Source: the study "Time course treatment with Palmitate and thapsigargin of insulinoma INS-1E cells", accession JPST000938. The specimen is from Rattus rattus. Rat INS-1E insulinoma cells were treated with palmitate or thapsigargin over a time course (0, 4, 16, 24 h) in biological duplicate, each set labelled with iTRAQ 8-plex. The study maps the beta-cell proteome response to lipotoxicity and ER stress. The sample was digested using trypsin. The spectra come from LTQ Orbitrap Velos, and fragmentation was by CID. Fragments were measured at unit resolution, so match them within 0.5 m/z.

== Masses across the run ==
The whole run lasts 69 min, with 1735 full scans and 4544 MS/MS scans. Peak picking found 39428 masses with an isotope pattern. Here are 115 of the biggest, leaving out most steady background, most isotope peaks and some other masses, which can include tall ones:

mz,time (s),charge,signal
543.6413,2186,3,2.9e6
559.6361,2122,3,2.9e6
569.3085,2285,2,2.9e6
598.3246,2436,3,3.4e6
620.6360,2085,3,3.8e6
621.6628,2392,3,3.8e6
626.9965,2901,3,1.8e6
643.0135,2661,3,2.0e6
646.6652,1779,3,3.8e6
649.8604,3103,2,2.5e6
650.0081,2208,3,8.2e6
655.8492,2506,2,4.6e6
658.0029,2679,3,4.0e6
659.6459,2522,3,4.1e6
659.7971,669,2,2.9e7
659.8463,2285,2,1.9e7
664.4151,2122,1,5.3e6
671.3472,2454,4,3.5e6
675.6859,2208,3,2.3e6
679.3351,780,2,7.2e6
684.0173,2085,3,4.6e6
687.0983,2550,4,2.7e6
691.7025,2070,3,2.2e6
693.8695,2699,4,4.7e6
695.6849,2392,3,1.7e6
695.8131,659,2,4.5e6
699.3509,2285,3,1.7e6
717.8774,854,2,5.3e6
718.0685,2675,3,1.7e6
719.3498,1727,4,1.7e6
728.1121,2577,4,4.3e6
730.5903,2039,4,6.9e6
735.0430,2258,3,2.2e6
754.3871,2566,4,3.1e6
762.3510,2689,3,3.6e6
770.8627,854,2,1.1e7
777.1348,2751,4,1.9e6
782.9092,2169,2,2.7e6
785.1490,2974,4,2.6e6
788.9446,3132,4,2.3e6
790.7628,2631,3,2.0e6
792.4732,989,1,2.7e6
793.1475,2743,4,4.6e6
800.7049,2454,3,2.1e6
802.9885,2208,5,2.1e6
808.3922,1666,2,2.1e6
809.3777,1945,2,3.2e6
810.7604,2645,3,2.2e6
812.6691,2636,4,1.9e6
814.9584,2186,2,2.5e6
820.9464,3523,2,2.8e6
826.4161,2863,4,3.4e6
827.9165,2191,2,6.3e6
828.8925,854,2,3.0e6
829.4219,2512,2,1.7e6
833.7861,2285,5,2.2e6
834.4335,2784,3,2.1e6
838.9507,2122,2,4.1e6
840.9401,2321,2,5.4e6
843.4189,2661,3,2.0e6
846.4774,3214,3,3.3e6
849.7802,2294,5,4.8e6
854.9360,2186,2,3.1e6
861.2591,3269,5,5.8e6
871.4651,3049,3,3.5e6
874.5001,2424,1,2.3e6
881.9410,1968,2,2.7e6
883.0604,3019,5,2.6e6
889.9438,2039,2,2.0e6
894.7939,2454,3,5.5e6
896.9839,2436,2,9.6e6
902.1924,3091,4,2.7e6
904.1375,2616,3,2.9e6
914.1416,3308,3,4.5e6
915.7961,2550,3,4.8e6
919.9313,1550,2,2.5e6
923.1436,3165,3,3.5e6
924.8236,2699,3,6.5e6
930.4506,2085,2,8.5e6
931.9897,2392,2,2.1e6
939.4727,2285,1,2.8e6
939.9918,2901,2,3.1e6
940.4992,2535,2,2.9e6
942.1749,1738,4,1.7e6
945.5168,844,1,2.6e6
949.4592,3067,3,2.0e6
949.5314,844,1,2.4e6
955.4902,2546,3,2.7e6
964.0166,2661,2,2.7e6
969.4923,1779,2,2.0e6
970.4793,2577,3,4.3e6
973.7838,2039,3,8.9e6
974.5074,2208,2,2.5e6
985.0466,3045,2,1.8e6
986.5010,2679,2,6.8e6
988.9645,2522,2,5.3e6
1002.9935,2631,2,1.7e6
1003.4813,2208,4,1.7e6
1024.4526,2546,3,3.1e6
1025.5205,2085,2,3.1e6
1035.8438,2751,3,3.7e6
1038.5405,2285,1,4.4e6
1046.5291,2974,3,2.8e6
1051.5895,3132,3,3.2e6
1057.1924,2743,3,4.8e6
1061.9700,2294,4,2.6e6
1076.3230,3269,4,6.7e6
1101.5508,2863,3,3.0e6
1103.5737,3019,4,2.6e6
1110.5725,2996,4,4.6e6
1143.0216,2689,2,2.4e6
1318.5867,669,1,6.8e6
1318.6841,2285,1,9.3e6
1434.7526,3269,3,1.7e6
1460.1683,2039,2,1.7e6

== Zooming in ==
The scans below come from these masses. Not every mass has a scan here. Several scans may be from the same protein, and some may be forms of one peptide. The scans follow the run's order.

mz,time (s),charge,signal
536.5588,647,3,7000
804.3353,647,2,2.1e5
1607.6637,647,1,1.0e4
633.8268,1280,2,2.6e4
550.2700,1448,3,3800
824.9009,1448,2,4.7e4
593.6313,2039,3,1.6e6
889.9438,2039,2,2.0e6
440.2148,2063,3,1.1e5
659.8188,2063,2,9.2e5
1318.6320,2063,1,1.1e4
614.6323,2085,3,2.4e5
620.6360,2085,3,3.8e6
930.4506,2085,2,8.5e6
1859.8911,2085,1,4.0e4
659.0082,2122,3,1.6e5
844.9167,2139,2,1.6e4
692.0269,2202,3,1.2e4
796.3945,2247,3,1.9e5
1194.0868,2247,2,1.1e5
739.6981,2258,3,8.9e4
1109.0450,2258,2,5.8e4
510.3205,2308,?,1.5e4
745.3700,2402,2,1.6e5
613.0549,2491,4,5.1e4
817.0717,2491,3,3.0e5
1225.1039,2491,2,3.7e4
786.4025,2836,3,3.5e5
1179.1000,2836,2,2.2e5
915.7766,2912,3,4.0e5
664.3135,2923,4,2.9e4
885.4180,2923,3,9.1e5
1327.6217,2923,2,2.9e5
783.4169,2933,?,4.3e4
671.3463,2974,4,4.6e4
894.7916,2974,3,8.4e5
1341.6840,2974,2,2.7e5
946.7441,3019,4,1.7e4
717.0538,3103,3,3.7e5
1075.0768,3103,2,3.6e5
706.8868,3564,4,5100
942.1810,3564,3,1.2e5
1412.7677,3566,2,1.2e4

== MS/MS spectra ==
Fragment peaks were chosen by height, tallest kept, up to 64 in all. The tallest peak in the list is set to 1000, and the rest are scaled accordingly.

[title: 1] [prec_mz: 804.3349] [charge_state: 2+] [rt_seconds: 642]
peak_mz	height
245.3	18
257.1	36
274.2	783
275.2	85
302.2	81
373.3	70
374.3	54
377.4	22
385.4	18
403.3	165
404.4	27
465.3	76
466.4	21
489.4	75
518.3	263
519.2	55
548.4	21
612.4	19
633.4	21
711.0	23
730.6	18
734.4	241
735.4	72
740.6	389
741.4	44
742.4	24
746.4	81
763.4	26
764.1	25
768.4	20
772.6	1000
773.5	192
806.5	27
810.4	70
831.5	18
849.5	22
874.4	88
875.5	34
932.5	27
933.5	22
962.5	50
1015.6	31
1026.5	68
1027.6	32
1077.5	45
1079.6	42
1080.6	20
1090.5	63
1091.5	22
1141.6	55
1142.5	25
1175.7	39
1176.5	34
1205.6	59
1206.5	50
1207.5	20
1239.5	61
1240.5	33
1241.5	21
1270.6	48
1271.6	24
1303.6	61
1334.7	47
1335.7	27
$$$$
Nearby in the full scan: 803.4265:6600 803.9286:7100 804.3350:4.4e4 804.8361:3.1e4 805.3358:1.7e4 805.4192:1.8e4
Likeliest peptide: [+304.2054]-C[+57.0215]M[+15.9949]M[+15.9949]DTDDEVR (firm, 99%)
From: Coatomer subunit gamma-2 (Copg2, D4ABY2, Rattus norvegicus)
Ion assignments: 257.1 = y2-NH3 | 274.2 = y2 | 385.4 = y3-H2O | 403.3 = y3 | 404.4 = y3 13C | 465.3 = b1 | 466.4 = b1 13C | 518.3 = y4 | 519.2 = y4 13C | 612.4 = b2 | 633.4 = y5 | 734.4 = y6 | 735.4 = y6 13C | 831.5 = y7-H2O | 849.5 = y7 | 874.4 = b4 | 875.5 = b4 13C | 1090.5 = b6 | 1091.5 = b6 13C | 1205.6 = b7 | 1206.5 = b7 13C | 1334.7 = b8 | 1335.7 = b8 13C

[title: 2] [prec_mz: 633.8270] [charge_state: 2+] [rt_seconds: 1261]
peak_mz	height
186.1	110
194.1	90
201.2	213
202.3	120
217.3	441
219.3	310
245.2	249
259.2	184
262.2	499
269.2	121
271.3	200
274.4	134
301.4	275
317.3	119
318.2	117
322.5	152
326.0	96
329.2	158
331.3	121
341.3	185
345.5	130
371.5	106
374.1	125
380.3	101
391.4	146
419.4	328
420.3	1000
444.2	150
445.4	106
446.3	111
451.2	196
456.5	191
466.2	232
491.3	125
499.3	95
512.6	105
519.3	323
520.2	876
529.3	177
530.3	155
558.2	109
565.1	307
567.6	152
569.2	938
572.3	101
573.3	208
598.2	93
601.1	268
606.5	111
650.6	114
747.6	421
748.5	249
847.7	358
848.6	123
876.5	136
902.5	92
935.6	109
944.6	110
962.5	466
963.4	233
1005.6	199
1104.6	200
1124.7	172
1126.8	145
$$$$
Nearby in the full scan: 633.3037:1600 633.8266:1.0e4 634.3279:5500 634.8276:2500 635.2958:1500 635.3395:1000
Likeliest peptide: [+304.2054]-DVLDEESR (firm, 98%)
From: Sorting nexin-16 (Snx16, P57769, Rattus norvegicus)
Ion assignments: 245.2 = y2-NH3 | 262.2 = y2 | 391.4 = y3 | 420.3 = b1 | 491.3 = a2 | 519.3 = b2 | 520.2 = y4 | 747.6 = b4 | 847.7 = y7 | 848.6 = y7 13C | 876.5 = b5 | 1005.6 = b6

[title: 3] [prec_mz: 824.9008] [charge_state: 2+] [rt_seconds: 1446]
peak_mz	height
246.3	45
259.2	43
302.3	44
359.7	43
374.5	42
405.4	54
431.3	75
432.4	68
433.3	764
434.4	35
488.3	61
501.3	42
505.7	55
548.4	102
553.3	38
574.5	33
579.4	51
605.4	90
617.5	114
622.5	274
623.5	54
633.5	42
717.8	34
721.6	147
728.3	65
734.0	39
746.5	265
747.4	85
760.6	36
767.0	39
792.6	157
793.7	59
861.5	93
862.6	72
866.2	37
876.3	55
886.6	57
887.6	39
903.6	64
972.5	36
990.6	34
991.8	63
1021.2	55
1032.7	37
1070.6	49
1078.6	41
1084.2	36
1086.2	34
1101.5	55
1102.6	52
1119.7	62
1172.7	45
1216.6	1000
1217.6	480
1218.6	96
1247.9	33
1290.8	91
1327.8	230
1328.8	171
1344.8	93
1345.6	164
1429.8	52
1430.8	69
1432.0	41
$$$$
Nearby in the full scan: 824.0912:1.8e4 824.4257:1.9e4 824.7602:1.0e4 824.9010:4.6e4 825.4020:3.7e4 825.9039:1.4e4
Likeliest peptide: [+304.2054]-QPEEDEEELAR (firm, 99%)
From: AP-3 complex subunit delta-1 (Ap3d1, F7F0K5, Rattus norvegicus)
Ion assignments: 246.3 = y2 | 405.4 = a1 | 431.3 = y7^2 | 433.3 = b1 | 434.4 = b1 13C | 488.3 = y4 | 617.5 = y5 | 746.5 = y6 | 747.4 = y6 13C | 760.6 = a4 | 861.5 = y7 | 886.6 = b5-NH3 | 887.6 = b5-NH3 13C | 903.6 = b5 | 972.5 = y8-H2O | 990.6 = y8 | 1032.7 = b6 | 1101.5 = y9-H2O | 1119.7 = y9 | 1216.6 = y10 | 1217.6 = y10 13C | 1290.8 = b8

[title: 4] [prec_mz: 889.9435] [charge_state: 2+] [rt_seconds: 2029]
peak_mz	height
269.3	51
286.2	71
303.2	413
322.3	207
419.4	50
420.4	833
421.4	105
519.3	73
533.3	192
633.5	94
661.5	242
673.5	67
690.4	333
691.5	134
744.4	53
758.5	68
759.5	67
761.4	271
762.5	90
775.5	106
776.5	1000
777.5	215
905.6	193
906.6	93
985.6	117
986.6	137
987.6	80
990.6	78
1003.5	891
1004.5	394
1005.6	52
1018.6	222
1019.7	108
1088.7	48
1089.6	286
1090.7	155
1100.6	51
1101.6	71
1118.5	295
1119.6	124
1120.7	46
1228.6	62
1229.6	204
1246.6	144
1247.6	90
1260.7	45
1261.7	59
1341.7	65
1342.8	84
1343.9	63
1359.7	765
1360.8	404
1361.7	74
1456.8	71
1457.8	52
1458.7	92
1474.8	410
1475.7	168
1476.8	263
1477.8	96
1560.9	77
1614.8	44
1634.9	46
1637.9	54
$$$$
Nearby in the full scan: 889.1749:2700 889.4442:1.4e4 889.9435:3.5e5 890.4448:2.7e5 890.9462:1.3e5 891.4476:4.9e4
Likeliest peptide: [+304.2054]-DLQDELAGNSEQR (firm, 99%)
From: Structural maintenance of chromosomes protein 3 (Smc3, P97690, Rattus norvegicus)
Ion assignments: 286.2 = y2-NH3 | 303.2 = y2 | 420.4 = b1 | 421.4 = b1 13C | 519.3 = y4 | 533.3 = b2 | 633.5 = a3 | 661.5 = b3 | 673.5 = y6-NH3 | 690.4 = y6 | 691.5 = y6 13C | 744.4 = y7-NH3 | 758.5 = b4-H2O | 761.4 = y7 | 762.5 = y7 13C | 776.5 = b4 | 777.5 = b4 13C | 905.6 = b5 | 906.6 = b5 13C | 985.6 = y9-H2O | 986.6 = y9-NH3 | 987.6 = y9-NH3 13C | 990.6 = a6 | 1003.5 = y9 | 1004.5 = y9 13C | 1018.6 = b6 | 1019.7 = b6 13C | 1089.6 = b7 | 1090.7 = b7 13C | 1100.6 = y10-H2O | 1101.6 = y10-NH3 | 1118.5 = y10 | 1119.6 = y10 13C | 1228.6 = y11-H2O | 1229.6 = y11-NH3 | 1246.6 = y11 | 1247.6 = y11 13C | 1260.7 = b9 | 1341.7 = y12-H2O | 1342.8 = y12-NH3 | 1343.9 = y12-NH3 13C | 1359.7 = y12 | 1360.8 = y12 13C | 1458.7 = b11-H2O | 1476.8 = b11 | 1477.8 = b11 13C

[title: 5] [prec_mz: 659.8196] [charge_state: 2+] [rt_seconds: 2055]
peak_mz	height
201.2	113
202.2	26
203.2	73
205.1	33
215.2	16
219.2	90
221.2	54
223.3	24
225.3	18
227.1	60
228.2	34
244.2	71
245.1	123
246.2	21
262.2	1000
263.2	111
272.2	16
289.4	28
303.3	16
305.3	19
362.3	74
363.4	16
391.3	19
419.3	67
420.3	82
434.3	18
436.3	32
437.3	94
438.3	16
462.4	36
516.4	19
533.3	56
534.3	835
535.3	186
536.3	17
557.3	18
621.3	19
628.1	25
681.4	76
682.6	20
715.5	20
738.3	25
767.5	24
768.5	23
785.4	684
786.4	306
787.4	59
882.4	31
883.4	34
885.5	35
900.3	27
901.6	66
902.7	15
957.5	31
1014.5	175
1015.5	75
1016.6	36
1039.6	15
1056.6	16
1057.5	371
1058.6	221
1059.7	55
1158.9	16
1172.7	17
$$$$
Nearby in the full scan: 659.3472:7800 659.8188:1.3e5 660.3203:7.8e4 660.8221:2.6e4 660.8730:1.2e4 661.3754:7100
Likeliest peptide: [+304.2054]-GGN[+0.9840]FGFGDSR (firm, 99%)
From: Heterogeneous nuclear ribonucleoproteins A2/B1 (Hnrnpa2b1, A7VJC2, Rattus norvegicus)
Ion assignments: 244.2 = y2-H2O | 245.1 = y2-NH3 | 262.2 = y2 | 362.3 = b1 | 363.4 = b1 13C | 391.3 = a2 | 419.3 = b2 | 516.4 = b3-H2O | 534.3 = b3 | 535.3 = b3 13C | 681.4 = b4 | 682.6 = b4 13C | 738.3 = b5 | 767.5 = y7-H2O | 785.4 = y7 | 786.4 = y7 13C | 882.4 = y8-H2O | 883.4 = y8-NH3 | 885.5 = b6 | 900.3 = y8 | 957.5 = y9 | 1039.6 = b8-H2O | 1057.5 = b8 | 1058.6 = b8 13C

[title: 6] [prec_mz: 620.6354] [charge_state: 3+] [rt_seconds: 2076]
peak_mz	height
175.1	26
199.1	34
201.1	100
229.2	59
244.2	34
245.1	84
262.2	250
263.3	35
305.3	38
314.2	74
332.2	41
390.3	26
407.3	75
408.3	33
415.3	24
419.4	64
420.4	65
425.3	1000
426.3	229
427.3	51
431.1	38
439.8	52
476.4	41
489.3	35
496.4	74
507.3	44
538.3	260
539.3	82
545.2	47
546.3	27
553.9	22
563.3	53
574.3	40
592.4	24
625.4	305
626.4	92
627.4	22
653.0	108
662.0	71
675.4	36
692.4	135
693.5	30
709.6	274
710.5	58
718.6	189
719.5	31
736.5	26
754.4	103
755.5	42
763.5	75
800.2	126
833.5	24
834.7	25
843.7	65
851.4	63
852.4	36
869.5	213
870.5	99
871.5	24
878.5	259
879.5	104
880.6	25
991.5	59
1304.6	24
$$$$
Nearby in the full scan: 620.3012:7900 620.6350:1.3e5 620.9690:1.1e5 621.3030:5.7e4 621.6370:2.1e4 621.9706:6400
Likeliest peptide: [+304.2054]-NGSEADIDESLYSR (firm, 99%)
From: Ubiquitin-like modifier-activating enzyme 1 (Uba1, Q5U300, Rattus norvegicus)
Ion assignments: 175.1 = y1 | 244.2 = y2-H2O | 245.1 = y2-NH3 | 262.2 = y2 | 407.3 = y3-H2O | 419.4 = b1 | 425.3 = y3 | 426.3 = y3 13C | 476.4 = b2 | 496.4 = b7^2 | 538.3 = y4 | 539.3 = y4 13C | 553.9 = b8^2 | 563.3 = b3 | 625.4 = y5 | 626.4 = y5 13C | 653.0 = b10-H2O^2 | 662.0 = b10^2 | 675.4 = b4-NH3 | 692.4 = b4 | 693.5 = b4 13C | 709.6 = b11-H2O^2 | 718.6 = b11^2 | 754.4 = y6 | 755.5 = y6 13C | 763.5 = b5 | 800.2 = b12^2 | 843.7 = b13^2 | 851.4 = y7-H2O | 852.4 = y7-H2O 13C | 869.5 = y7 | 870.5 = y7 13C | 878.5 = b6 | 879.5 = b6 13C | 991.5 = b7 | 1304.6 = b10-H2O

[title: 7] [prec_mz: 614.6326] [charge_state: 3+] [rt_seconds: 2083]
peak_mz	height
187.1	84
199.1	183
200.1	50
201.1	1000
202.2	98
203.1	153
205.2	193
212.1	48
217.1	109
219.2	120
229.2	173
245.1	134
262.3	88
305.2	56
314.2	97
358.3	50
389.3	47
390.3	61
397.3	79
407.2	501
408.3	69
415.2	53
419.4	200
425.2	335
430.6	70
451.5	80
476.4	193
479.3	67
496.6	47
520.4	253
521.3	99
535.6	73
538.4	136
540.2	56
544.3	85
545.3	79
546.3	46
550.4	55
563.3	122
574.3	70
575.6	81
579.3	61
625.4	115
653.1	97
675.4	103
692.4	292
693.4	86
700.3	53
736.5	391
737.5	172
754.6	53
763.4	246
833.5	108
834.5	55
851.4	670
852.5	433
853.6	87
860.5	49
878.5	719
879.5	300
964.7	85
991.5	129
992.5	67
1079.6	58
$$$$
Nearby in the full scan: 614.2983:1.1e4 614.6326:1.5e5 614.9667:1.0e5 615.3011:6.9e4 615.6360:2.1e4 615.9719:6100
Relative to scan 6, the neutral mass is about 18.01 Da lighter. The peaks in common include scan 6's b4, b5, b6, b7, y2, y3, y4 and y5. Moved by the same mass, divided by the ion's charge: scan 6's b10^2 to 653.1, y7 to 851.4.
Likeliest peptide: [+304.2054]-NGSEADID[-18.0106]ESLYSR (fair, 70%) or [+304.2054]-NGSEADIDE[-18.0106]SLYSR (speculative, 15%) or [+304.2054]-NGSEADIDES[-18.0106]LYSR (speculative, 5%)
From: Ubiquitin-like modifier-activating enzyme 1 (Uba1, Q5U300, Rattus norvegicus)
Ion assignments (top candidate): 245.1 = y2-NH3 | 262.3 = y2 | 407.2 = y3-H2O | 419.4 = b1 | 425.2 = y3 | 476.4 = b2 | 520.4 = y4-H2O | 538.4 = y4 | 540.2 = y9^2 | 563.3 = b3 | 575.6 = y10^2 | 625.4 = y5 | 653.1 = b10^2 | 692.4 = b4 | 693.4 = b4 13C | 763.4 = b5 | 851.4 = y7 | 852.5 = y7 13C | 860.5 = b6-H2O | 878.5 = b6 | 879.5 = b6 13C | 991.5 = b7 | 992.5 = b7 13C | 1079.6 = y9

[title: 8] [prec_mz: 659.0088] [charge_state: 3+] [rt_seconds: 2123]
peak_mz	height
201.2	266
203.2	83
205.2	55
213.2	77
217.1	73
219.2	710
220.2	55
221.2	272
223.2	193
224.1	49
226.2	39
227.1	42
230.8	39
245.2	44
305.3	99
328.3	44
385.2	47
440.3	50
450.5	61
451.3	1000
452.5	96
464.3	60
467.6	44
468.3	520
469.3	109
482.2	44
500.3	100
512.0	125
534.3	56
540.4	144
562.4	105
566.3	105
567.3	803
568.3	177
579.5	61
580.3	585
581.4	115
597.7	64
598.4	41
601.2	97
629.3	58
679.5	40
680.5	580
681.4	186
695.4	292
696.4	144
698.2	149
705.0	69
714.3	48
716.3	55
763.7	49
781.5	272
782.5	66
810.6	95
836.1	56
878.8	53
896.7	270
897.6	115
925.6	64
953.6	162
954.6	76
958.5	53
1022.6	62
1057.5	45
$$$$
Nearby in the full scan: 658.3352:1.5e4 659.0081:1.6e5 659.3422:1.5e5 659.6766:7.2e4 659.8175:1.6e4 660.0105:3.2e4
Likeliest peptide: [+304.2054]-YVLTDGPDDDEK[+304.2054] (firm, 99%)
From: Tubulin-specific chaperone E (Tbce, Q5FVQ9, Rattus norvegicus)
Ion assignments: 226.2 = y1^2 | 440.3 = a1 | 451.3 = y1 | 452.5 = y1 13C | 468.3 = b1 | 469.3 = b1 13C | 512.0 = y6^2 | 540.4 = y7^2 | 562.4 = y2-H2O | 567.3 = b2 | 568.3 = b2 13C | 580.3 = y2 | 581.4 = y2 13C | 680.5 = b3 | 681.4 = b3 13C | 695.4 = y3 | 696.4 = y3 13C | 698.2 = b10^2 | 705.0 = y10^2 | 781.5 = b4 | 782.5 = b4 13C | 896.7 = b5 | 897.6 = b5 13C | 953.6 = b6 | 954.6 = b6 13C | 1022.6 = y6

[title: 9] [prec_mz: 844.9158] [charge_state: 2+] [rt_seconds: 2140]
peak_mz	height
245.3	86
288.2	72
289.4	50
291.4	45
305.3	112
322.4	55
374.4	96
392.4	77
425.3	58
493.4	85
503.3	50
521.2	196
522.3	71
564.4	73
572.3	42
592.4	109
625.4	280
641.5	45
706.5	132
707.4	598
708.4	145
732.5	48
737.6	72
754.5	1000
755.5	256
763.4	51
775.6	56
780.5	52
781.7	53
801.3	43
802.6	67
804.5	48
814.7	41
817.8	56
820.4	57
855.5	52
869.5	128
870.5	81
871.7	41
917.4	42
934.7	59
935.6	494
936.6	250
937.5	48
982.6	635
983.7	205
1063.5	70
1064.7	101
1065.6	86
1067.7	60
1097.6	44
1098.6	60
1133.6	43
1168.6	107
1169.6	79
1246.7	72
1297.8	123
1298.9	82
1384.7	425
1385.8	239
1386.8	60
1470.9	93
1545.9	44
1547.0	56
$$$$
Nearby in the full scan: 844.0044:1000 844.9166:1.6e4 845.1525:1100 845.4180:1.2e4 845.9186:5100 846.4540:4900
Against scan 6, the neutral mass is about 171.07 Da lighter. Shared peaks include that scan's y3, y5, y6 and y7. Moved by the same mass: scan 6's b3 to 392.4 (b1 here), b5 to 592.4 (b3 here), b6 to 707.4 (b4 here), b7 to 820.4 (b5 here).
Likeliest peptide: [+304.2054]-SEADIDESLYSR (firm, 99%)
From: Ubiquitin-like modifier-activating enzyme 1 (Uba1, Q5U300, Rattus norvegicus)
Ion assignments: 245.3 = y2-NH3 | 392.4 = b1 | 425.3 = y3 | 493.4 = a2 | 503.3 = b2-H2O | 564.4 = a3 | 592.4 = b3 | 625.4 = y5 | 707.4 = b4 | 708.4 = b4 13C | 754.5 = y6 | 755.5 = y6 13C | 802.6 = b5-H2O | 820.4 = b5 | 869.5 = y7 | 870.5 = y7 13C | 935.6 = b6 | 936.6 = b6 13C | 982.6 = y8 | 983.7 = y8 13C | 1064.7 = b7 | 1065.6 = b7 13C | 1097.6 = y9 | 1133.6 = b8-H2O | 1168.6 = y10 | 1169.6 = y10 13C | 1246.7 = b9-H2O | 1297.8 = y11 | 1298.9 = y11 13C

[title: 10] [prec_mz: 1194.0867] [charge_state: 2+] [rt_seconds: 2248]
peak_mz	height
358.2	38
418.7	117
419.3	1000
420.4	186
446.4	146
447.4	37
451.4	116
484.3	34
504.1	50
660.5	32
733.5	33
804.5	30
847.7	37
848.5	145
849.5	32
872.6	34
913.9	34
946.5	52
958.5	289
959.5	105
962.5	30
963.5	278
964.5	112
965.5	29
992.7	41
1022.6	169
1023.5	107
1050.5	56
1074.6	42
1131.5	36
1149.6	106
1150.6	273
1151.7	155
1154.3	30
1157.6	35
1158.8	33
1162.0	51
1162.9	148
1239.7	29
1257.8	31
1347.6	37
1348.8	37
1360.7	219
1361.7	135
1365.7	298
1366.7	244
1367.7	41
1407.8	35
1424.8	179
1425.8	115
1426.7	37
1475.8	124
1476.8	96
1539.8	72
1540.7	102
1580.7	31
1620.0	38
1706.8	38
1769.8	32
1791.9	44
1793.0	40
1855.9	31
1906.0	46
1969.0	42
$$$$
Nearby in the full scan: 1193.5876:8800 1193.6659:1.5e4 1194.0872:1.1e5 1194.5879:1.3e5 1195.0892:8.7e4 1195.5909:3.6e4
Likeliest peptide: [+304.2054]-NLSNDDSVTDSQM[+15.9949]LTAISR (firm, 99%)
From: ubiquitinyl hydrolase 1 (Usp35, F1M8S4, Rattus norvegicus)
Ion assignments: 358.2 = y3-NH3 | 419.3 = b1 | 420.4 = b1 13C | 446.4 = y4 | 447.4 = y4 13C | 660.5 = y6 | 733.5 = b4 | 848.5 = b5 | 849.5 = b5 13C | 946.5 = b6-NH3 | 963.5 = b6 | 964.5 = b6 13C | 1022.6 = y9 | 1023.5 = y9 13C | 1050.5 = b7 | 1131.5 = b8-H2O | 1149.6 = b8 | 1347.6 = b10-H2O | 1365.7 = b10 | 1366.7 = b10 13C | 1407.8 = y13-NH3 | 1424.8 = y13 | 1425.8 = y13 13C | 1539.8 = y14 | 1580.7 = b12 | 1855.9 = y17 | 1969.0 = y18

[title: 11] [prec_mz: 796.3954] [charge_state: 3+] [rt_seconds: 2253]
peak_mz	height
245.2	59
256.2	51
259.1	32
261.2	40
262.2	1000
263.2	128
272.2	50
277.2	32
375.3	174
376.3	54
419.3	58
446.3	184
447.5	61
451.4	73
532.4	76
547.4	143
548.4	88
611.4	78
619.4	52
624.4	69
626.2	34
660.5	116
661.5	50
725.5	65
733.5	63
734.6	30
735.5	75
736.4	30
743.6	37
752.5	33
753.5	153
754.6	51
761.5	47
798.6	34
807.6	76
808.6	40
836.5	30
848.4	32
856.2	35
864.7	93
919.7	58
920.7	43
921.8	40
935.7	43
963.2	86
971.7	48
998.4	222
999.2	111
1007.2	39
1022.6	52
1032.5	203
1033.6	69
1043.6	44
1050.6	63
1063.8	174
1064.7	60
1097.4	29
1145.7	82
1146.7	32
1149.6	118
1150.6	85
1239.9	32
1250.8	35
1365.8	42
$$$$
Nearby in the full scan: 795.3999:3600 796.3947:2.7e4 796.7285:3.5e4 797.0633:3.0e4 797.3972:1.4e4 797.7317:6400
The same neutral mass as scan 10, in a different charge state and at about the same time. Shared peaks include scan 10's b4, b5, b7, b8, b10, y4, y6 and y9.
Likeliest peptide: [+304.2054]-NLSNDDSVTDSQM[+15.9949]LTAISR (firm, 99%)
From: ubiquitinyl hydrolase 1 (Usp35, F1M8S4, Rattus norvegicus)
Ion assignments: 245.2 = y2-NH3 | 262.2 = y2 | 375.3 = y3 | 376.3 = y3 13C | 419.3 = b1 | 446.3 = y4 | 447.5 = y4 13C | 532.4 = b2 | 547.4 = y5 | 619.4 = b3 | 660.5 = y6 | 661.5 = y6 13C | 733.5 = b4 | 734.6 = b4 13C | 807.6 = y7 | 808.6 = y7 13C | 848.4 = b5 | 864.7 = b13^2 | 935.7 = y8 | 1022.6 = y9 | 1032.5 = b7-H2O | 1033.6 = b7-H2O 13C | 1050.6 = b7 | 1063.8 = b17^2 | 1149.6 = b8 | 1150.6 = b8 13C | 1250.8 = b9 | 1365.8 = b10

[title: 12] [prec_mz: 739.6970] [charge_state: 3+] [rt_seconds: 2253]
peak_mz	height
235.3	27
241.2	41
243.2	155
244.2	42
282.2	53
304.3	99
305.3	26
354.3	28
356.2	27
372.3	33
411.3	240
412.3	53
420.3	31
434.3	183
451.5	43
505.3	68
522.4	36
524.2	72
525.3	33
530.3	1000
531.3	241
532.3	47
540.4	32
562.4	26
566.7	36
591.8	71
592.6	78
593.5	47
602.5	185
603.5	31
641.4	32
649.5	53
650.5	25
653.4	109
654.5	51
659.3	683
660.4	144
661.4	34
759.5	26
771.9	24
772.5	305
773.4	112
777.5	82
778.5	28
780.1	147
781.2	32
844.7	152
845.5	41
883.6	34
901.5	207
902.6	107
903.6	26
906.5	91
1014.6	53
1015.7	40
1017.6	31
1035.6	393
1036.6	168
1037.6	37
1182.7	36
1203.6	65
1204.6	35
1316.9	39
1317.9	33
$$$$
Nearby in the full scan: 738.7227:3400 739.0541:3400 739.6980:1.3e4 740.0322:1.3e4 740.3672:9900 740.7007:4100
Likeliest peptide: [+304.2054]-EAGSQEEPALELEPEER (firm, 99%)
From: Formin homology 2 domain containing 3 (Fhod3, F1LRX2, Rattus norvegicus)
Ion assignments: 304.3 = y2 | 434.3 = b1 | 505.3 = b2 | 530.3 = y4 | 531.3 = y4 13C | 562.4 = b3 | 602.5 = b9^2 | 641.4 = y5-H2O | 649.5 = b4 | 650.5 = b4 13C | 659.3 = y5 | 660.4 = y5 13C | 759.5 = b5-H2O | 772.5 = y6 | 773.4 = y6 13C | 777.5 = b5 | 778.5 = b5 13C | 780.1 = b12^2 | 844.7 = b13^2 | 901.5 = y7 | 902.6 = y7 13C | 906.5 = b6 | 1014.6 = y8 | 1015.7 = y8 13C | 1017.6 = b7-H2O | 1035.6 = b7 | 1036.6 = b7 13C | 1182.7 = y10 | 1203.6 = b9 | 1204.6 = b9 13C | 1316.9 = b10 | 1317.9 = b10 13C

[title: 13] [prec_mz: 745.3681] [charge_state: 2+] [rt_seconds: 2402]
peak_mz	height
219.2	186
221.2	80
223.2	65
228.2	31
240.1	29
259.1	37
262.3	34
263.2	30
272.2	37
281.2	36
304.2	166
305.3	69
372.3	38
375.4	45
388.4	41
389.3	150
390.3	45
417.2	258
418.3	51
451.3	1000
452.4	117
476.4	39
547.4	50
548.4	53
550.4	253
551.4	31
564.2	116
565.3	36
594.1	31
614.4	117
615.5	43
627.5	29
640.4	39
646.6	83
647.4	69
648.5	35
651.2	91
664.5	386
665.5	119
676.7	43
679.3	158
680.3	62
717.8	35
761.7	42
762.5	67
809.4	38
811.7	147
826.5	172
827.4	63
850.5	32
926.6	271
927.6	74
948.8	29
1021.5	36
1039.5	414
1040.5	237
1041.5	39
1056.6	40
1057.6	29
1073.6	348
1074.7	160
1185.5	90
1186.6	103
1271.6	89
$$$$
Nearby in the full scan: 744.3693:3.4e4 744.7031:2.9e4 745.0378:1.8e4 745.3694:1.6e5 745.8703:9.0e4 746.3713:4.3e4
Likeliest peptide: [+42.0106]-M[+15.9949]NIM[+15.9949]DFNVK[+304.2054] (firm, 99%)
From: Endophilin-B1 (Sh3glb1, Q6AYE2, Rattus norvegicus)
Ion assignments: 304.2 = b2 | 389.3 = a3 | 417.2 = b3 | 418.3 = b3 13C | 451.3 = y1 | 452.4 = y1 13C | 550.4 = y2 | 551.4 = y2 13C | 564.2 = b4 | 565.3 = b4 13C | 646.6 = y3-H2O | 651.2 = y8^2 or a5 | 664.5 = y3 | 665.5 = y3 13C | 679.3 = b5 | 680.3 = b5 13C | 809.4 = b6-NH3 | 811.7 = y4 | 826.5 = b6 | 827.4 = b6 13C | 926.6 = y5 | 927.6 = y5 13C | 1021.5 = b8-H2O | 1039.5 = b8 | 1040.5 = b8 13C | 1056.6 = y6-NH3 | 1057.6 = y6-NH3 13C | 1073.6 = y6 | 1074.7 = y6 13C | 1186.6 = y7

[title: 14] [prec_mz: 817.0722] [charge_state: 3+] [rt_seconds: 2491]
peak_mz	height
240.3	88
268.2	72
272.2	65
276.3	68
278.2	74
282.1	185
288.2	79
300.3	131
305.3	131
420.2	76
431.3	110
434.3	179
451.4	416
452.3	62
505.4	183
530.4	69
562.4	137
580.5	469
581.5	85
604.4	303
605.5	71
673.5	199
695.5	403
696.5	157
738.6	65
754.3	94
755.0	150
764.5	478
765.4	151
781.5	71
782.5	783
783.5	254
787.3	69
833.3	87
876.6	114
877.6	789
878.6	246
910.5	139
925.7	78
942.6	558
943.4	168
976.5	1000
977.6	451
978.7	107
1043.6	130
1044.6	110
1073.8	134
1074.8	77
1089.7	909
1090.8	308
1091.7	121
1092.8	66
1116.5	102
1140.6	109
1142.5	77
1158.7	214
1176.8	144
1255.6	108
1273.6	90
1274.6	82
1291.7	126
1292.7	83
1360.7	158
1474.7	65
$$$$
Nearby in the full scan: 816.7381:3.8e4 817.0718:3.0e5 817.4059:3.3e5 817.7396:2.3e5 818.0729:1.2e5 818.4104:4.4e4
Likeliest peptide: [+304.2054]-EAVC[+57.0215]IVLSDDTC[+57.0215]SDEK[+304.2054] (firm, 99%)
From: Transitional endoplasmic reticulum ATPase (Vcp, P46462, Rattus norvegicus)
Ion assignments: 434.3 = b1 | 451.4 = y1 | 452.3 = y1 13C | 505.4 = b2 | 562.4 = y2-H2O | 580.5 = y2 | 581.5 = y2 13C | 604.4 = b3 | 605.5 = b3 13C | 695.5 = y3 | 696.5 = y3 13C | 754.3 = b11^2 | 764.5 = b4 | 782.5 = y4 | 783.5 = y4 13C | 787.3 = y11^2 | 877.6 = b5 | 878.6 = b5 13C | 942.6 = y5 | 943.4 = y5 13C | 976.5 = b6 | 977.6 = b6 13C | 1043.6 = y6 | 1044.6 = y6 13C | 1089.7 = b7 | 1090.8 = b7 13C | 1140.6 = y7-H2O | 1158.7 = y7 | 1176.8 = b8 | 1255.6 = y8-H2O | 1273.6 = y8 | 1274.6 = y8 13C | 1291.7 = b9 | 1292.7 = b9 13C | 1360.7 = y9

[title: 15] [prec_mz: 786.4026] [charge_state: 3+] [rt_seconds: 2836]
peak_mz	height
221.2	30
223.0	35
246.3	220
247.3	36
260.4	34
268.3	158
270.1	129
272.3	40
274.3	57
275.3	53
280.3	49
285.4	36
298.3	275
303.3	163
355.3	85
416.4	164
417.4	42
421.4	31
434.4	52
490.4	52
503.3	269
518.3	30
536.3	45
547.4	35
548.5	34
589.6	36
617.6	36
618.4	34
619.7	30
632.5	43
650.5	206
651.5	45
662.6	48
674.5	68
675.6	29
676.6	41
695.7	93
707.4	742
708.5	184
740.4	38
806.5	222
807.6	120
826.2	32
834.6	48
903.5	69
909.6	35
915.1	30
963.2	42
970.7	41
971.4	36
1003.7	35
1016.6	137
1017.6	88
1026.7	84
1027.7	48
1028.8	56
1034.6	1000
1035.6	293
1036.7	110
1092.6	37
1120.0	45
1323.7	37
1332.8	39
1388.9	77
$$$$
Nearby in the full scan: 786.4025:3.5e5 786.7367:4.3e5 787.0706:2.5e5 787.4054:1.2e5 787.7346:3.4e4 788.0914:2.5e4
Likeliest peptide: [+304.2054]-ELGDDSLPAEGYVGFSLGAR (firm, 99%)
From: Ankyrin-3 (Ank3, O70511, Rattus norvegicus)
Ion assignments: 246.3 = y2 | 303.3 = y3 | 416.4 = y4 | 417.4 = y4 13C | 434.4 = b1 | 503.3 = y5 | 547.4 = b2 | 632.5 = y6-H2O | 650.5 = y6 | 651.5 = y6 13C | 662.6 = y13^2 | 707.4 = y7 | 708.5 = y7 13C | 806.5 = y8 | 807.6 = y8 13C | 826.2 = b13^2 | 834.6 = b5 | 903.5 = b6-H2O | 1016.6 = b7-H2O | 1017.6 = b7-H2O 13C | 1026.7 = y10 | 1027.7 = y10 13C | 1034.6 = b7 | 1035.6 = b7 13C | 1323.7 = y13 | 1388.9 = b11

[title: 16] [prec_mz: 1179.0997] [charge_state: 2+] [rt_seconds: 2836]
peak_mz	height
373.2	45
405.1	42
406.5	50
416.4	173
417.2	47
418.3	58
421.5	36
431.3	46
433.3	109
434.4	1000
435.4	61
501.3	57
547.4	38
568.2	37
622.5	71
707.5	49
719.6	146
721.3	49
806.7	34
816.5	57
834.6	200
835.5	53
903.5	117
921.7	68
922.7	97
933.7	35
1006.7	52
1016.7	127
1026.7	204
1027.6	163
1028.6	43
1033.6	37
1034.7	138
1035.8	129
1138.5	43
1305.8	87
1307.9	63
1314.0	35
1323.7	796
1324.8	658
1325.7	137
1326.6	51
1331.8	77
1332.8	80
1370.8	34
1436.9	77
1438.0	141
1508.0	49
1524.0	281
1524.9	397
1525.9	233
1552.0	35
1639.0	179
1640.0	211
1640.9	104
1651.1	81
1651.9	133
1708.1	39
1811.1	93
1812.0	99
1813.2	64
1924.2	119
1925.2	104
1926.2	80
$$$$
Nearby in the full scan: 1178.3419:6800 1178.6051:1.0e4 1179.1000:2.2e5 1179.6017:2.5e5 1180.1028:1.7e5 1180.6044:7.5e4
Same neutral mass as scan 15, in a different charge state and at about the same time. Shared peaks include scan 15's b1, b2, b5, b7, y4, y7, y10 and y13.
Likeliest peptide: [+304.2054]-ELGDDSLPAEGYVGFSLGAR (firm, 99%)
From: Ankyrin-3 (Ank3, O70511, Rattus norvegicus)
Ion assignments: 406.5 = a1 | 416.4 = y4 | 417.2 = y4 13C | 434.4 = b1 | 435.4 = b1 13C | 547.4 = b2 | 707.5 = y7 | 719.6 = b4 | 816.5 = b5-H2O | 834.6 = b5 | 835.5 = b5 13C | 903.5 = b6-H2O | 921.7 = b6 | 1006.7 = a7 | 1016.7 = b7-H2O | 1026.7 = y10 | 1027.6 = y10 13C | 1034.7 = b7 | 1305.8 = y13-H2O | 1323.7 = y13 | 1324.8 = y13 13C | 1331.8 = b10 | 1332.8 = b10 13C | 1370.8 = b11-H2O | 1436.9 = y14 | 1524.0 = y15 | 1552.0 = b12 | 1639.0 = y16 | 1640.0 = y16 13C | 1651.1 = b13 | 1708.1 = b14 | 1811.1 = y18 | 1812.0 = y18 13C | 1924.2 = y19 | 1925.2 = y19 13C

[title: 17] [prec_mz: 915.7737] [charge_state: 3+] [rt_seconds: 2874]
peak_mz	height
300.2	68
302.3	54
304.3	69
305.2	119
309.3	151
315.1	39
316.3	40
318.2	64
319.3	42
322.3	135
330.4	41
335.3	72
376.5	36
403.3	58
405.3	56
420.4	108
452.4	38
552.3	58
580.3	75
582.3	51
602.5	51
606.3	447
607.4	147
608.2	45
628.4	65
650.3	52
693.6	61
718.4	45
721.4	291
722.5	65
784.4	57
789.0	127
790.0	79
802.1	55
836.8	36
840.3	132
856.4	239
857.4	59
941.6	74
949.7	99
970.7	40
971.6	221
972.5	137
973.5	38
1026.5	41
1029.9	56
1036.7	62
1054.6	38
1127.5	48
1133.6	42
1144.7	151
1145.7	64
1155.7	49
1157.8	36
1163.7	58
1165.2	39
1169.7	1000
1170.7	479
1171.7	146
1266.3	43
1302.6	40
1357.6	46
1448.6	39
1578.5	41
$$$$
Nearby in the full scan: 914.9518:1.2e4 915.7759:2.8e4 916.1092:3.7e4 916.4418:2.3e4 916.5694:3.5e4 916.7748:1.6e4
Likeliest peptide: [+304.2054]-DC[+57.0215]IFTIDPSTARDLDDALSC[+57.0215]R (firm, 99%)
From: DIS3-like exonuclease 2 (Dis3l2, A0A0G2K6W6, Rattus norvegicus)
Ion assignments: 318.2 = y2-NH3 | 335.3 = y2 | 405.3 = y3-NH3 | 420.4 = b1 | 552.3 = a2 | 580.3 = b2 | 606.3 = y5 | 607.4 = y5 13C | 693.6 = b3 | 721.4 = y6 | 722.5 = y6 13C | 789.0 = y14^2 | 840.3 = b4 | 941.6 = b5 | 949.7 = y8 | 1036.7 = b6-H2O | 1054.6 = b6 | 1163.7 = y20^2 | 1169.7 = b7 | 1170.7 = b7 13C

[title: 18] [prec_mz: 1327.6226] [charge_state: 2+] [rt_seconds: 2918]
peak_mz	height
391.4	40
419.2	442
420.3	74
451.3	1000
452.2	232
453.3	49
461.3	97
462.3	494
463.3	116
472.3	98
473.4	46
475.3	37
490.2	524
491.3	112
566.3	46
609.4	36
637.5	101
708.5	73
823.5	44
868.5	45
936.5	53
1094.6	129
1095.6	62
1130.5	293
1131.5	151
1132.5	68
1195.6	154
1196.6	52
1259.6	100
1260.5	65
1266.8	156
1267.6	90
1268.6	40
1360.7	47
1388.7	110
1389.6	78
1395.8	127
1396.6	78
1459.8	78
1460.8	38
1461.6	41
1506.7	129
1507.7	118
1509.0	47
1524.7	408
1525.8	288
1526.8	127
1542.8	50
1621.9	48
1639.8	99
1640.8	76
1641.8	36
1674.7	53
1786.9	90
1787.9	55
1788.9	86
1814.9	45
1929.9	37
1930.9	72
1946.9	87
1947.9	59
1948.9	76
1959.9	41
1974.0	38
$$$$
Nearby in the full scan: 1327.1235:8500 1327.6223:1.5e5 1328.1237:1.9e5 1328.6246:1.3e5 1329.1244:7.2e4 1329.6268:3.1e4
Likeliest peptide: [+304.2054]-NAFAC[+57.0215]FDEEATGTIQEDYLR (firm, 99%)
From: Myosin regulatory light chain 12B (Myl12b, P18666, Rattus norvegicus)
Ion assignments: 391.4 = a1 | 419.2 = b1 | 420.3 = b1 13C | 451.3 = y3 | 452.2 = y3 13C | 462.3 = a2 | 472.3 = b2-H2O | 490.2 = b2 | 491.3 = b2 13C | 566.3 = y4 | 609.4 = a3 | 637.5 = b3 | 708.5 = b4 | 823.5 = y6 | 868.5 = b5 | 936.5 = y7 | 1094.6 = y9 | 1095.6 = y9 13C | 1130.5 = b7 | 1131.5 = b7 13C | 1195.6 = y10 | 1196.6 = y10 13C | 1259.6 = b8 | 1260.5 = b8 13C | 1266.8 = y11 | 1267.6 = y11 13C | 1360.7 = a9 | 1388.7 = b9 | 1389.6 = b9 13C | 1395.8 = y12 | 1396.6 = y12 13C | 1459.8 = b10 | 1460.8 = b10 13C | 1506.7 = y13-H2O | 1507.7 = y13-H2O 13C | 1524.7 = y13 | 1525.8 = y13 13C | 1542.8 = b11-H2O | 1621.9 = y14-H2O | 1639.8 = y14 | 1640.8 = y14 13C | 1786.9 = y15 | 1787.9 = y15 13C | 1814.9 = b14-NH3 | 1929.9 = y16-NH3 | 1946.9 = y16 | 1947.9 = y16 13C | 1959.9 = b15

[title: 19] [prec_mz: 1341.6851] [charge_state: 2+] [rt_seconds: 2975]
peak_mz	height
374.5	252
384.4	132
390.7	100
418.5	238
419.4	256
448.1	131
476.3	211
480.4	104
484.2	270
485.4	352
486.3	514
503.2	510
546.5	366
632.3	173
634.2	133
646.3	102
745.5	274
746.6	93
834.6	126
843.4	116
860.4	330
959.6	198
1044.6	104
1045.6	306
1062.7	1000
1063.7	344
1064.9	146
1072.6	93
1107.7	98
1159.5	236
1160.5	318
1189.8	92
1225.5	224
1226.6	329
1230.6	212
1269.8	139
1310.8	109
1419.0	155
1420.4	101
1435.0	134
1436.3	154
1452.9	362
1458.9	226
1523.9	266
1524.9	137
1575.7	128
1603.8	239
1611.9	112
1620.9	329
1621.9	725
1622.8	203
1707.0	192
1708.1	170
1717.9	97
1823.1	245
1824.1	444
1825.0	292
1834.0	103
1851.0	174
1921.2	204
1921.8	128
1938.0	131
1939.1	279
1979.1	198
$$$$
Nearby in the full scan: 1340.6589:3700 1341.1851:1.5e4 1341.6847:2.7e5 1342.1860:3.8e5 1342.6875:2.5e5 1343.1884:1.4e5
Likeliest peptide: [+304.2054]-LQSAENDYINASLVDIEEAQR (firm, 99%)
From: Tyrosine-protein phosphatase non-receptor type 2 (Ptpn2, P35233, Rattus norvegicus)
Ion assignments: 374.5 = y3 | 418.5 = b1 | 485.4 = y4-H2O | 486.3 = y4-NH3 | 503.2 = y4 | 546.5 = b2 | 632.3 = y5 | 745.5 = y6 | 746.6 = y6 13C | 843.4 = y7-NH3 | 860.4 = y7 | 959.6 = y8 | 1044.6 = b7-H2O | 1045.6 = b7-NH3 | 1062.7 = b7 | 1063.7 = b7 13C | 1072.6 = y9 | 1159.5 = y10 | 1225.5 = b8 | 1230.6 = y11 | 1310.8 = a9 | 1452.9 = b10 | 1523.9 = b11 | 1524.9 = b11 13C | 1603.8 = y14-NH3 | 1620.9 = y14 | 1707.0 = b13-NH3 | 1708.1 = b13-NH3 13C | 1823.1 = b14 | 1921.2 = b15-NH3 | 1938.0 = b15 | 1979.1 = y17

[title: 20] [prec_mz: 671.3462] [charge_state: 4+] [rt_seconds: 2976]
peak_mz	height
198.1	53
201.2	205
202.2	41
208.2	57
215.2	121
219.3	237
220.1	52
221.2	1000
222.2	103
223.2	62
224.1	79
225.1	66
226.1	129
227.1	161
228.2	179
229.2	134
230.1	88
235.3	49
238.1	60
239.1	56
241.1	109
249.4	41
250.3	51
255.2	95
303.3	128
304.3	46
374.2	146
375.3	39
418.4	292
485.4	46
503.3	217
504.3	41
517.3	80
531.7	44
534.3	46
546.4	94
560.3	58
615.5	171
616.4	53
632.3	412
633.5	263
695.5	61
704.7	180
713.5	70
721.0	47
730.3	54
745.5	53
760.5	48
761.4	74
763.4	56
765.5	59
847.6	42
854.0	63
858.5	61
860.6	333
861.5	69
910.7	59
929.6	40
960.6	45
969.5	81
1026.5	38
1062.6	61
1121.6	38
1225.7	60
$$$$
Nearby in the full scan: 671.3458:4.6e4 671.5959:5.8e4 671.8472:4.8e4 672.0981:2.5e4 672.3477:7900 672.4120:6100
Same neutral mass as scan 19, at another charge and at about the same time. Recurring here: scan 19's b2, b7, b8, y3, y4, y5, y6 and y7.
Likeliest peptide: [+304.2054]-LQSAENDYINASLVDIEEAQR (firm, 99%)
From: Tyrosine-protein phosphatase non-receptor type 2 (Ptpn2, P35233, Rattus norvegicus)
Ion assignments: 303.3 = y2 | 374.2 = y3 | 375.3 = y3 13C | 418.4 = b1 | 485.4 = y4-H2O | 503.3 = y4 | 504.3 = y4 13C | 546.4 = b2 | 632.3 = y5 | 704.7 = b4 | 745.5 = y6 | 860.6 = y7 | 861.5 = y7 13C | 929.6 = b6-H2O | 969.5 = b15^2 | 1062.6 = b7 | 1225.7 = b8

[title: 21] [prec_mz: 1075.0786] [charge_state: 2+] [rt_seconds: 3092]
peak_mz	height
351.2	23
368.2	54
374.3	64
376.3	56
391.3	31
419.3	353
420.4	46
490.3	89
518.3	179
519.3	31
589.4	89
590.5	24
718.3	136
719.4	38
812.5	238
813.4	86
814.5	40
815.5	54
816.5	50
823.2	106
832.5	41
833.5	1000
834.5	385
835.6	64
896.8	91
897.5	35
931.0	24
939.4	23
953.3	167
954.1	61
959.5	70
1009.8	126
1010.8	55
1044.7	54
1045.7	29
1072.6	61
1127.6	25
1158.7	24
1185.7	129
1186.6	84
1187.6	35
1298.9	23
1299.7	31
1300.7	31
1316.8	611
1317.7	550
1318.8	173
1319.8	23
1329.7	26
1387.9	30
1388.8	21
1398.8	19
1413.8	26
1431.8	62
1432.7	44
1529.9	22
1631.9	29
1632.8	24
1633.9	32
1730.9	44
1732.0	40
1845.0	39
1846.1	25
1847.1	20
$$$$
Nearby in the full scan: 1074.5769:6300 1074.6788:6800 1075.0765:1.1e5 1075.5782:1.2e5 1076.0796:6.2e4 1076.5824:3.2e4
Likeliest peptide: [+304.2054]-NVAEDPNRESLDFLLL (firm, 99%)
From: Islet amyloid polypeptide (Iapp, P12969, Rattus norvegicus)
Ion assignments: 391.3 = a1 | 419.3 = b1 | 420.4 = b1 13C | 490.3 = a2 | 518.3 = b2 | 519.3 = b2 13C | 589.4 = b3 | 590.5 = b3 13C | 718.3 = b4 | 719.4 = b4 13C | 815.5 = b5-H2O | 823.2 = b12^2 | 833.5 = b5 | 834.5 = b5 13C | 896.8 = b13^2 | 953.3 = b14^2 | 1009.8 = b15^2 | 1044.7 = b7 | 1045.7 = b7 13C | 1298.9 = y11-H2O | 1299.7 = y11-NH3 | 1300.7 = y11-NH3 13C | 1316.8 = y11 | 1317.7 = y11 13C | 1329.7 = b9 | 1398.8 = b10-H2O | 1413.8 = y12-H2O | 1431.8 = y12 | 1432.7 = y12 13C | 1529.9 = b11 | 1631.9 = y14 | 1632.8 = y14 13C | 1730.9 = y15 | 1732.0 = y15 13C

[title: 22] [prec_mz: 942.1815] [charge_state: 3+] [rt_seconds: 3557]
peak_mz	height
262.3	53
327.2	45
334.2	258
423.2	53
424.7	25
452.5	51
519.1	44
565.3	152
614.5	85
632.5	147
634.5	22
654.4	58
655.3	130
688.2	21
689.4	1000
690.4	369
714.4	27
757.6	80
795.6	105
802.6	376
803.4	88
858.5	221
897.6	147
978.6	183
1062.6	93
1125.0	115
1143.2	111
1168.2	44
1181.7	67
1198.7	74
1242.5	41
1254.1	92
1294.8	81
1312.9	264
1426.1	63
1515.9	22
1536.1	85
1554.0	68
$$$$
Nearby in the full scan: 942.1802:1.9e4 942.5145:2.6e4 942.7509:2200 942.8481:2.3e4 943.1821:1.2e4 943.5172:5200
Likeliest peptide: [+304.2054]-FLGGTTDTTILEADAVLLGLQESR (good, 90%)
From: RCG41402, isoform CRA_b (rCG_41402, A6IH68, Rattus norvegicus)
Ion assignments: 262.3 = y2 | 452.5 = b1 | 614.5 = y5-H2O | 632.5 = y5 | 689.4 = y6 | 690.4 = y6 13C | 757.6 = y14^2 | 802.6 = y7 | 803.4 = y7 13C | 897.6 = y8-H2O | 978.6 = b7-H2O | 1181.7 = b9-NH3 | 1198.7 = b9 | 1294.8 = b10-NH3 | 1554.0 = b12

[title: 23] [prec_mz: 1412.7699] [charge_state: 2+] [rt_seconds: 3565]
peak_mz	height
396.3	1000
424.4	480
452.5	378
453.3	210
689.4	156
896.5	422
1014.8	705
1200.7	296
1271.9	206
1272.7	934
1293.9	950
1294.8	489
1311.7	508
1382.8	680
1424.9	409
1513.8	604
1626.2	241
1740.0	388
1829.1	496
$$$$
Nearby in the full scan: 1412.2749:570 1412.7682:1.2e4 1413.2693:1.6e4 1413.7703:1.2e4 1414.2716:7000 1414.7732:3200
Likeliest peptide: [+304.2054]-FLGGTTDTTILEADAVLLGLQESR (good, 90%)
From: RCG41402, isoform CRA_b (rCG_41402, A6IH68, Rattus norvegicus)
Ion assignments: 424.4 = a1 | 452.5 = b1 | 689.4 = y6 | 1014.8 = y9 | 1200.7 = y11 | 1271.9 = y12 | 1293.9 = b10-H2O | 1294.8 = b10-H2O 13C | 1311.7 = b10 | 1424.9 = b11 | 1513.8 = y14 | 1740.0 = b14 | 1829.1 = y17

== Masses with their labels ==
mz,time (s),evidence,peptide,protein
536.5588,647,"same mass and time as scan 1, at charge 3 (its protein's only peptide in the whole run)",[+304.2054]-C[+57.0215]M[+15.9949]M[+15.9949]DTDDEVR,Copg2 (rests on one peptide)
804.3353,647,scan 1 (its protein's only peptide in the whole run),[+304.2054]-C[+57.0215]M[+15.9949]M[+15.9949]DTDDEVR,Copg2 (rests on one peptide)
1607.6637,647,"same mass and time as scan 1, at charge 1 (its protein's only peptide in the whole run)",[+304.2054]-C[+57.0215]M[+15.9949]M[+15.9949]DTDDEVR,Copg2 (rests on one peptide)
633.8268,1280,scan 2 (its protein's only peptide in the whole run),[+304.2054]-DVLDEESR,Snx16 (rests on one peptide)
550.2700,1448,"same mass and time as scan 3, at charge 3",[+304.2054]-QPEEDEEELAR,Ap3d1
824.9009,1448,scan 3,[+304.2054]-QPEEDEEELAR,Ap3d1
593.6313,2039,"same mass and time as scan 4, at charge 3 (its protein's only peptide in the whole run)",[+304.2054]-DLQDELAGNSEQR,Smc3 (rests on one peptide)
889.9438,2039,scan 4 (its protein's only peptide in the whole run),[+304.2054]-DLQDELAGNSEQR,Smc3 (rests on one peptide)
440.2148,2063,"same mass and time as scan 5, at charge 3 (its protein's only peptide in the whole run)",[+304.2054]-GGN[+0.9840]FGFGDSR,Hnrnpa2b1 (rests on one peptide)
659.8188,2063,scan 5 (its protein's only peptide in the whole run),[+304.2054]-GGN[+0.9840]FGFGDSR,Hnrnpa2b1 (rests on one peptide)
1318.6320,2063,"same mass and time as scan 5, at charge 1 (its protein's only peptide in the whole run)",[+304.2054]-GGN[+0.9840]FGFGDSR,Hnrnpa2b1 (rests on one peptide)
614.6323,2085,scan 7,[+304.2054]-NGSEADID[-18.0106]ESLYSR (site uncertain),Uba1
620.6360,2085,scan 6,[+304.2054]-NGSEADIDESLYSR,Uba1
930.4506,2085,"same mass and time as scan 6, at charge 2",[+304.2054]-NGSEADIDESLYSR,Uba1
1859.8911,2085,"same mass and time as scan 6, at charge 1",[+304.2054]-NGSEADIDESLYSR,Uba1
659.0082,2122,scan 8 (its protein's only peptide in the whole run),[+304.2054]-YVLTDGPDDDEK[+304.2054],Tbce (rests on one peptide)
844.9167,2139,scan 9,[+304.2054]-SEADIDESLYSR,Uba1
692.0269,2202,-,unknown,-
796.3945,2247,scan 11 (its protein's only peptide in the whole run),[+304.2054]-NLSNDDSVTDSQM[+15.9949]LTAISR,Usp35 (rests on one peptide)
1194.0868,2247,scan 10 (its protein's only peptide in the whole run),[+304.2054]-NLSNDDSVTDSQM[+15.9949]LTAISR,Usp35 (rests on one peptide)
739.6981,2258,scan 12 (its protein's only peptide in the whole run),[+304.2054]-EAGSQEEPALELEPEER,Fhod3 (rests on one peptide)
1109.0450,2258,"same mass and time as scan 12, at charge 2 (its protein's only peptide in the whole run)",[+304.2054]-EAGSQEEPALELEPEER,Fhod3 (rests on one peptide)
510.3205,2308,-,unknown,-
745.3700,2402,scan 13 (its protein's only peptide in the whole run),[+42.0106]-M[+15.9949]NIM[+15.9949]DFNVK[+304.2054],Sh3glb1 (rests on one peptide)
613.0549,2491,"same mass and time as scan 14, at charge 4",[+304.2054]-EAVC[+57.0215]IVLSDDTC[+57.0215]SDEK[+304.2054],Vcp
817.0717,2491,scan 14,[+304.2054]-EAVC[+57.0215]IVLSDDTC[+57.0215]SDEK[+304.2054],Vcp
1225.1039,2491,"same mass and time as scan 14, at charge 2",[+304.2054]-EAVC[+57.0215]IVLSDDTC[+57.0215]SDEK[+304.2054],Vcp
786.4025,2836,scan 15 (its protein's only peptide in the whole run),[+304.2054]-ELGDDSLPAEGYVGFSLGAR,Ank3 (rests on one peptide)
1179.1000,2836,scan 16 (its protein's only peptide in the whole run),[+304.2054]-ELGDDSLPAEGYVGFSLGAR,Ank3 (rests on one peptide)
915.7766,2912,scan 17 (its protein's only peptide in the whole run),[+304.2054]-DC[+57.0215]IFTIDPSTARDLDDALSC[+57.0215]R,Dis3l2 (rests on one peptide)
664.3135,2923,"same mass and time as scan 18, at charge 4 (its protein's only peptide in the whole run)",[+304.2054]-NAFAC[+57.0215]FDEEATGTIQEDYLR,Myl12b (rests on one peptide)
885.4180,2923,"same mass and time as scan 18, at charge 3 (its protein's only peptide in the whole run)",[+304.2054]-NAFAC[+57.0215]FDEEATGTIQEDYLR,Myl12b (rests on one peptide)
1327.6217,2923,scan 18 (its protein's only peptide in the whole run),[+304.2054]-NAFAC[+57.0215]FDEEATGTIQEDYLR,Myl12b (rests on one peptide)
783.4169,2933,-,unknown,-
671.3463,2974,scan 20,[+304.2054]-LQSAENDYINASLVDIEEAQR,Ptpn2
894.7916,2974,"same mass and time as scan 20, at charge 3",[+304.2054]-LQSAENDYINASLVDIEEAQR,Ptpn2
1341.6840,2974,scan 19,[+304.2054]-LQSAENDYINASLVDIEEAQR,Ptpn2
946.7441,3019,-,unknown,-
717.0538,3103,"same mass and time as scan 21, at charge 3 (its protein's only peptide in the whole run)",[+304.2054]-NVAEDPNRESLDFLLL,Iapp (rests on one peptide)
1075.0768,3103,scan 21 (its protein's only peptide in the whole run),[+304.2054]-NVAEDPNRESLDFLLL,Iapp (rests on one peptide)
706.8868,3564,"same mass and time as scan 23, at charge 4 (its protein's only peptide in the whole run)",[+304.2054]-FLGGTTDTTILEADAVLLGLQESR,"RCG41402, isoform CRA_b (A6IH68) (rests on one peptide)"
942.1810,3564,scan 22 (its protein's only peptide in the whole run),[+304.2054]-FLGGTTDTTILEADAVLLGLQESR,"RCG41402, isoform CRA_b (A6IH68) (rests on one peptide)"
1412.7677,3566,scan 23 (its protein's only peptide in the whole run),[+304.2054]-FLGGTTDTTILEADAVLLGLQESR,"RCG41402, isoform CRA_b (A6IH68) (rests on one peptide)"

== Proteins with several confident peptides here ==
- Scans 6, 7 and 9: 2 peptides of Ubiquitin-like modifier-activating enzyme 1 (Uba1, Q5U300, Rattus norvegicus). These scans cover residues 44-57 of its 1058 residues.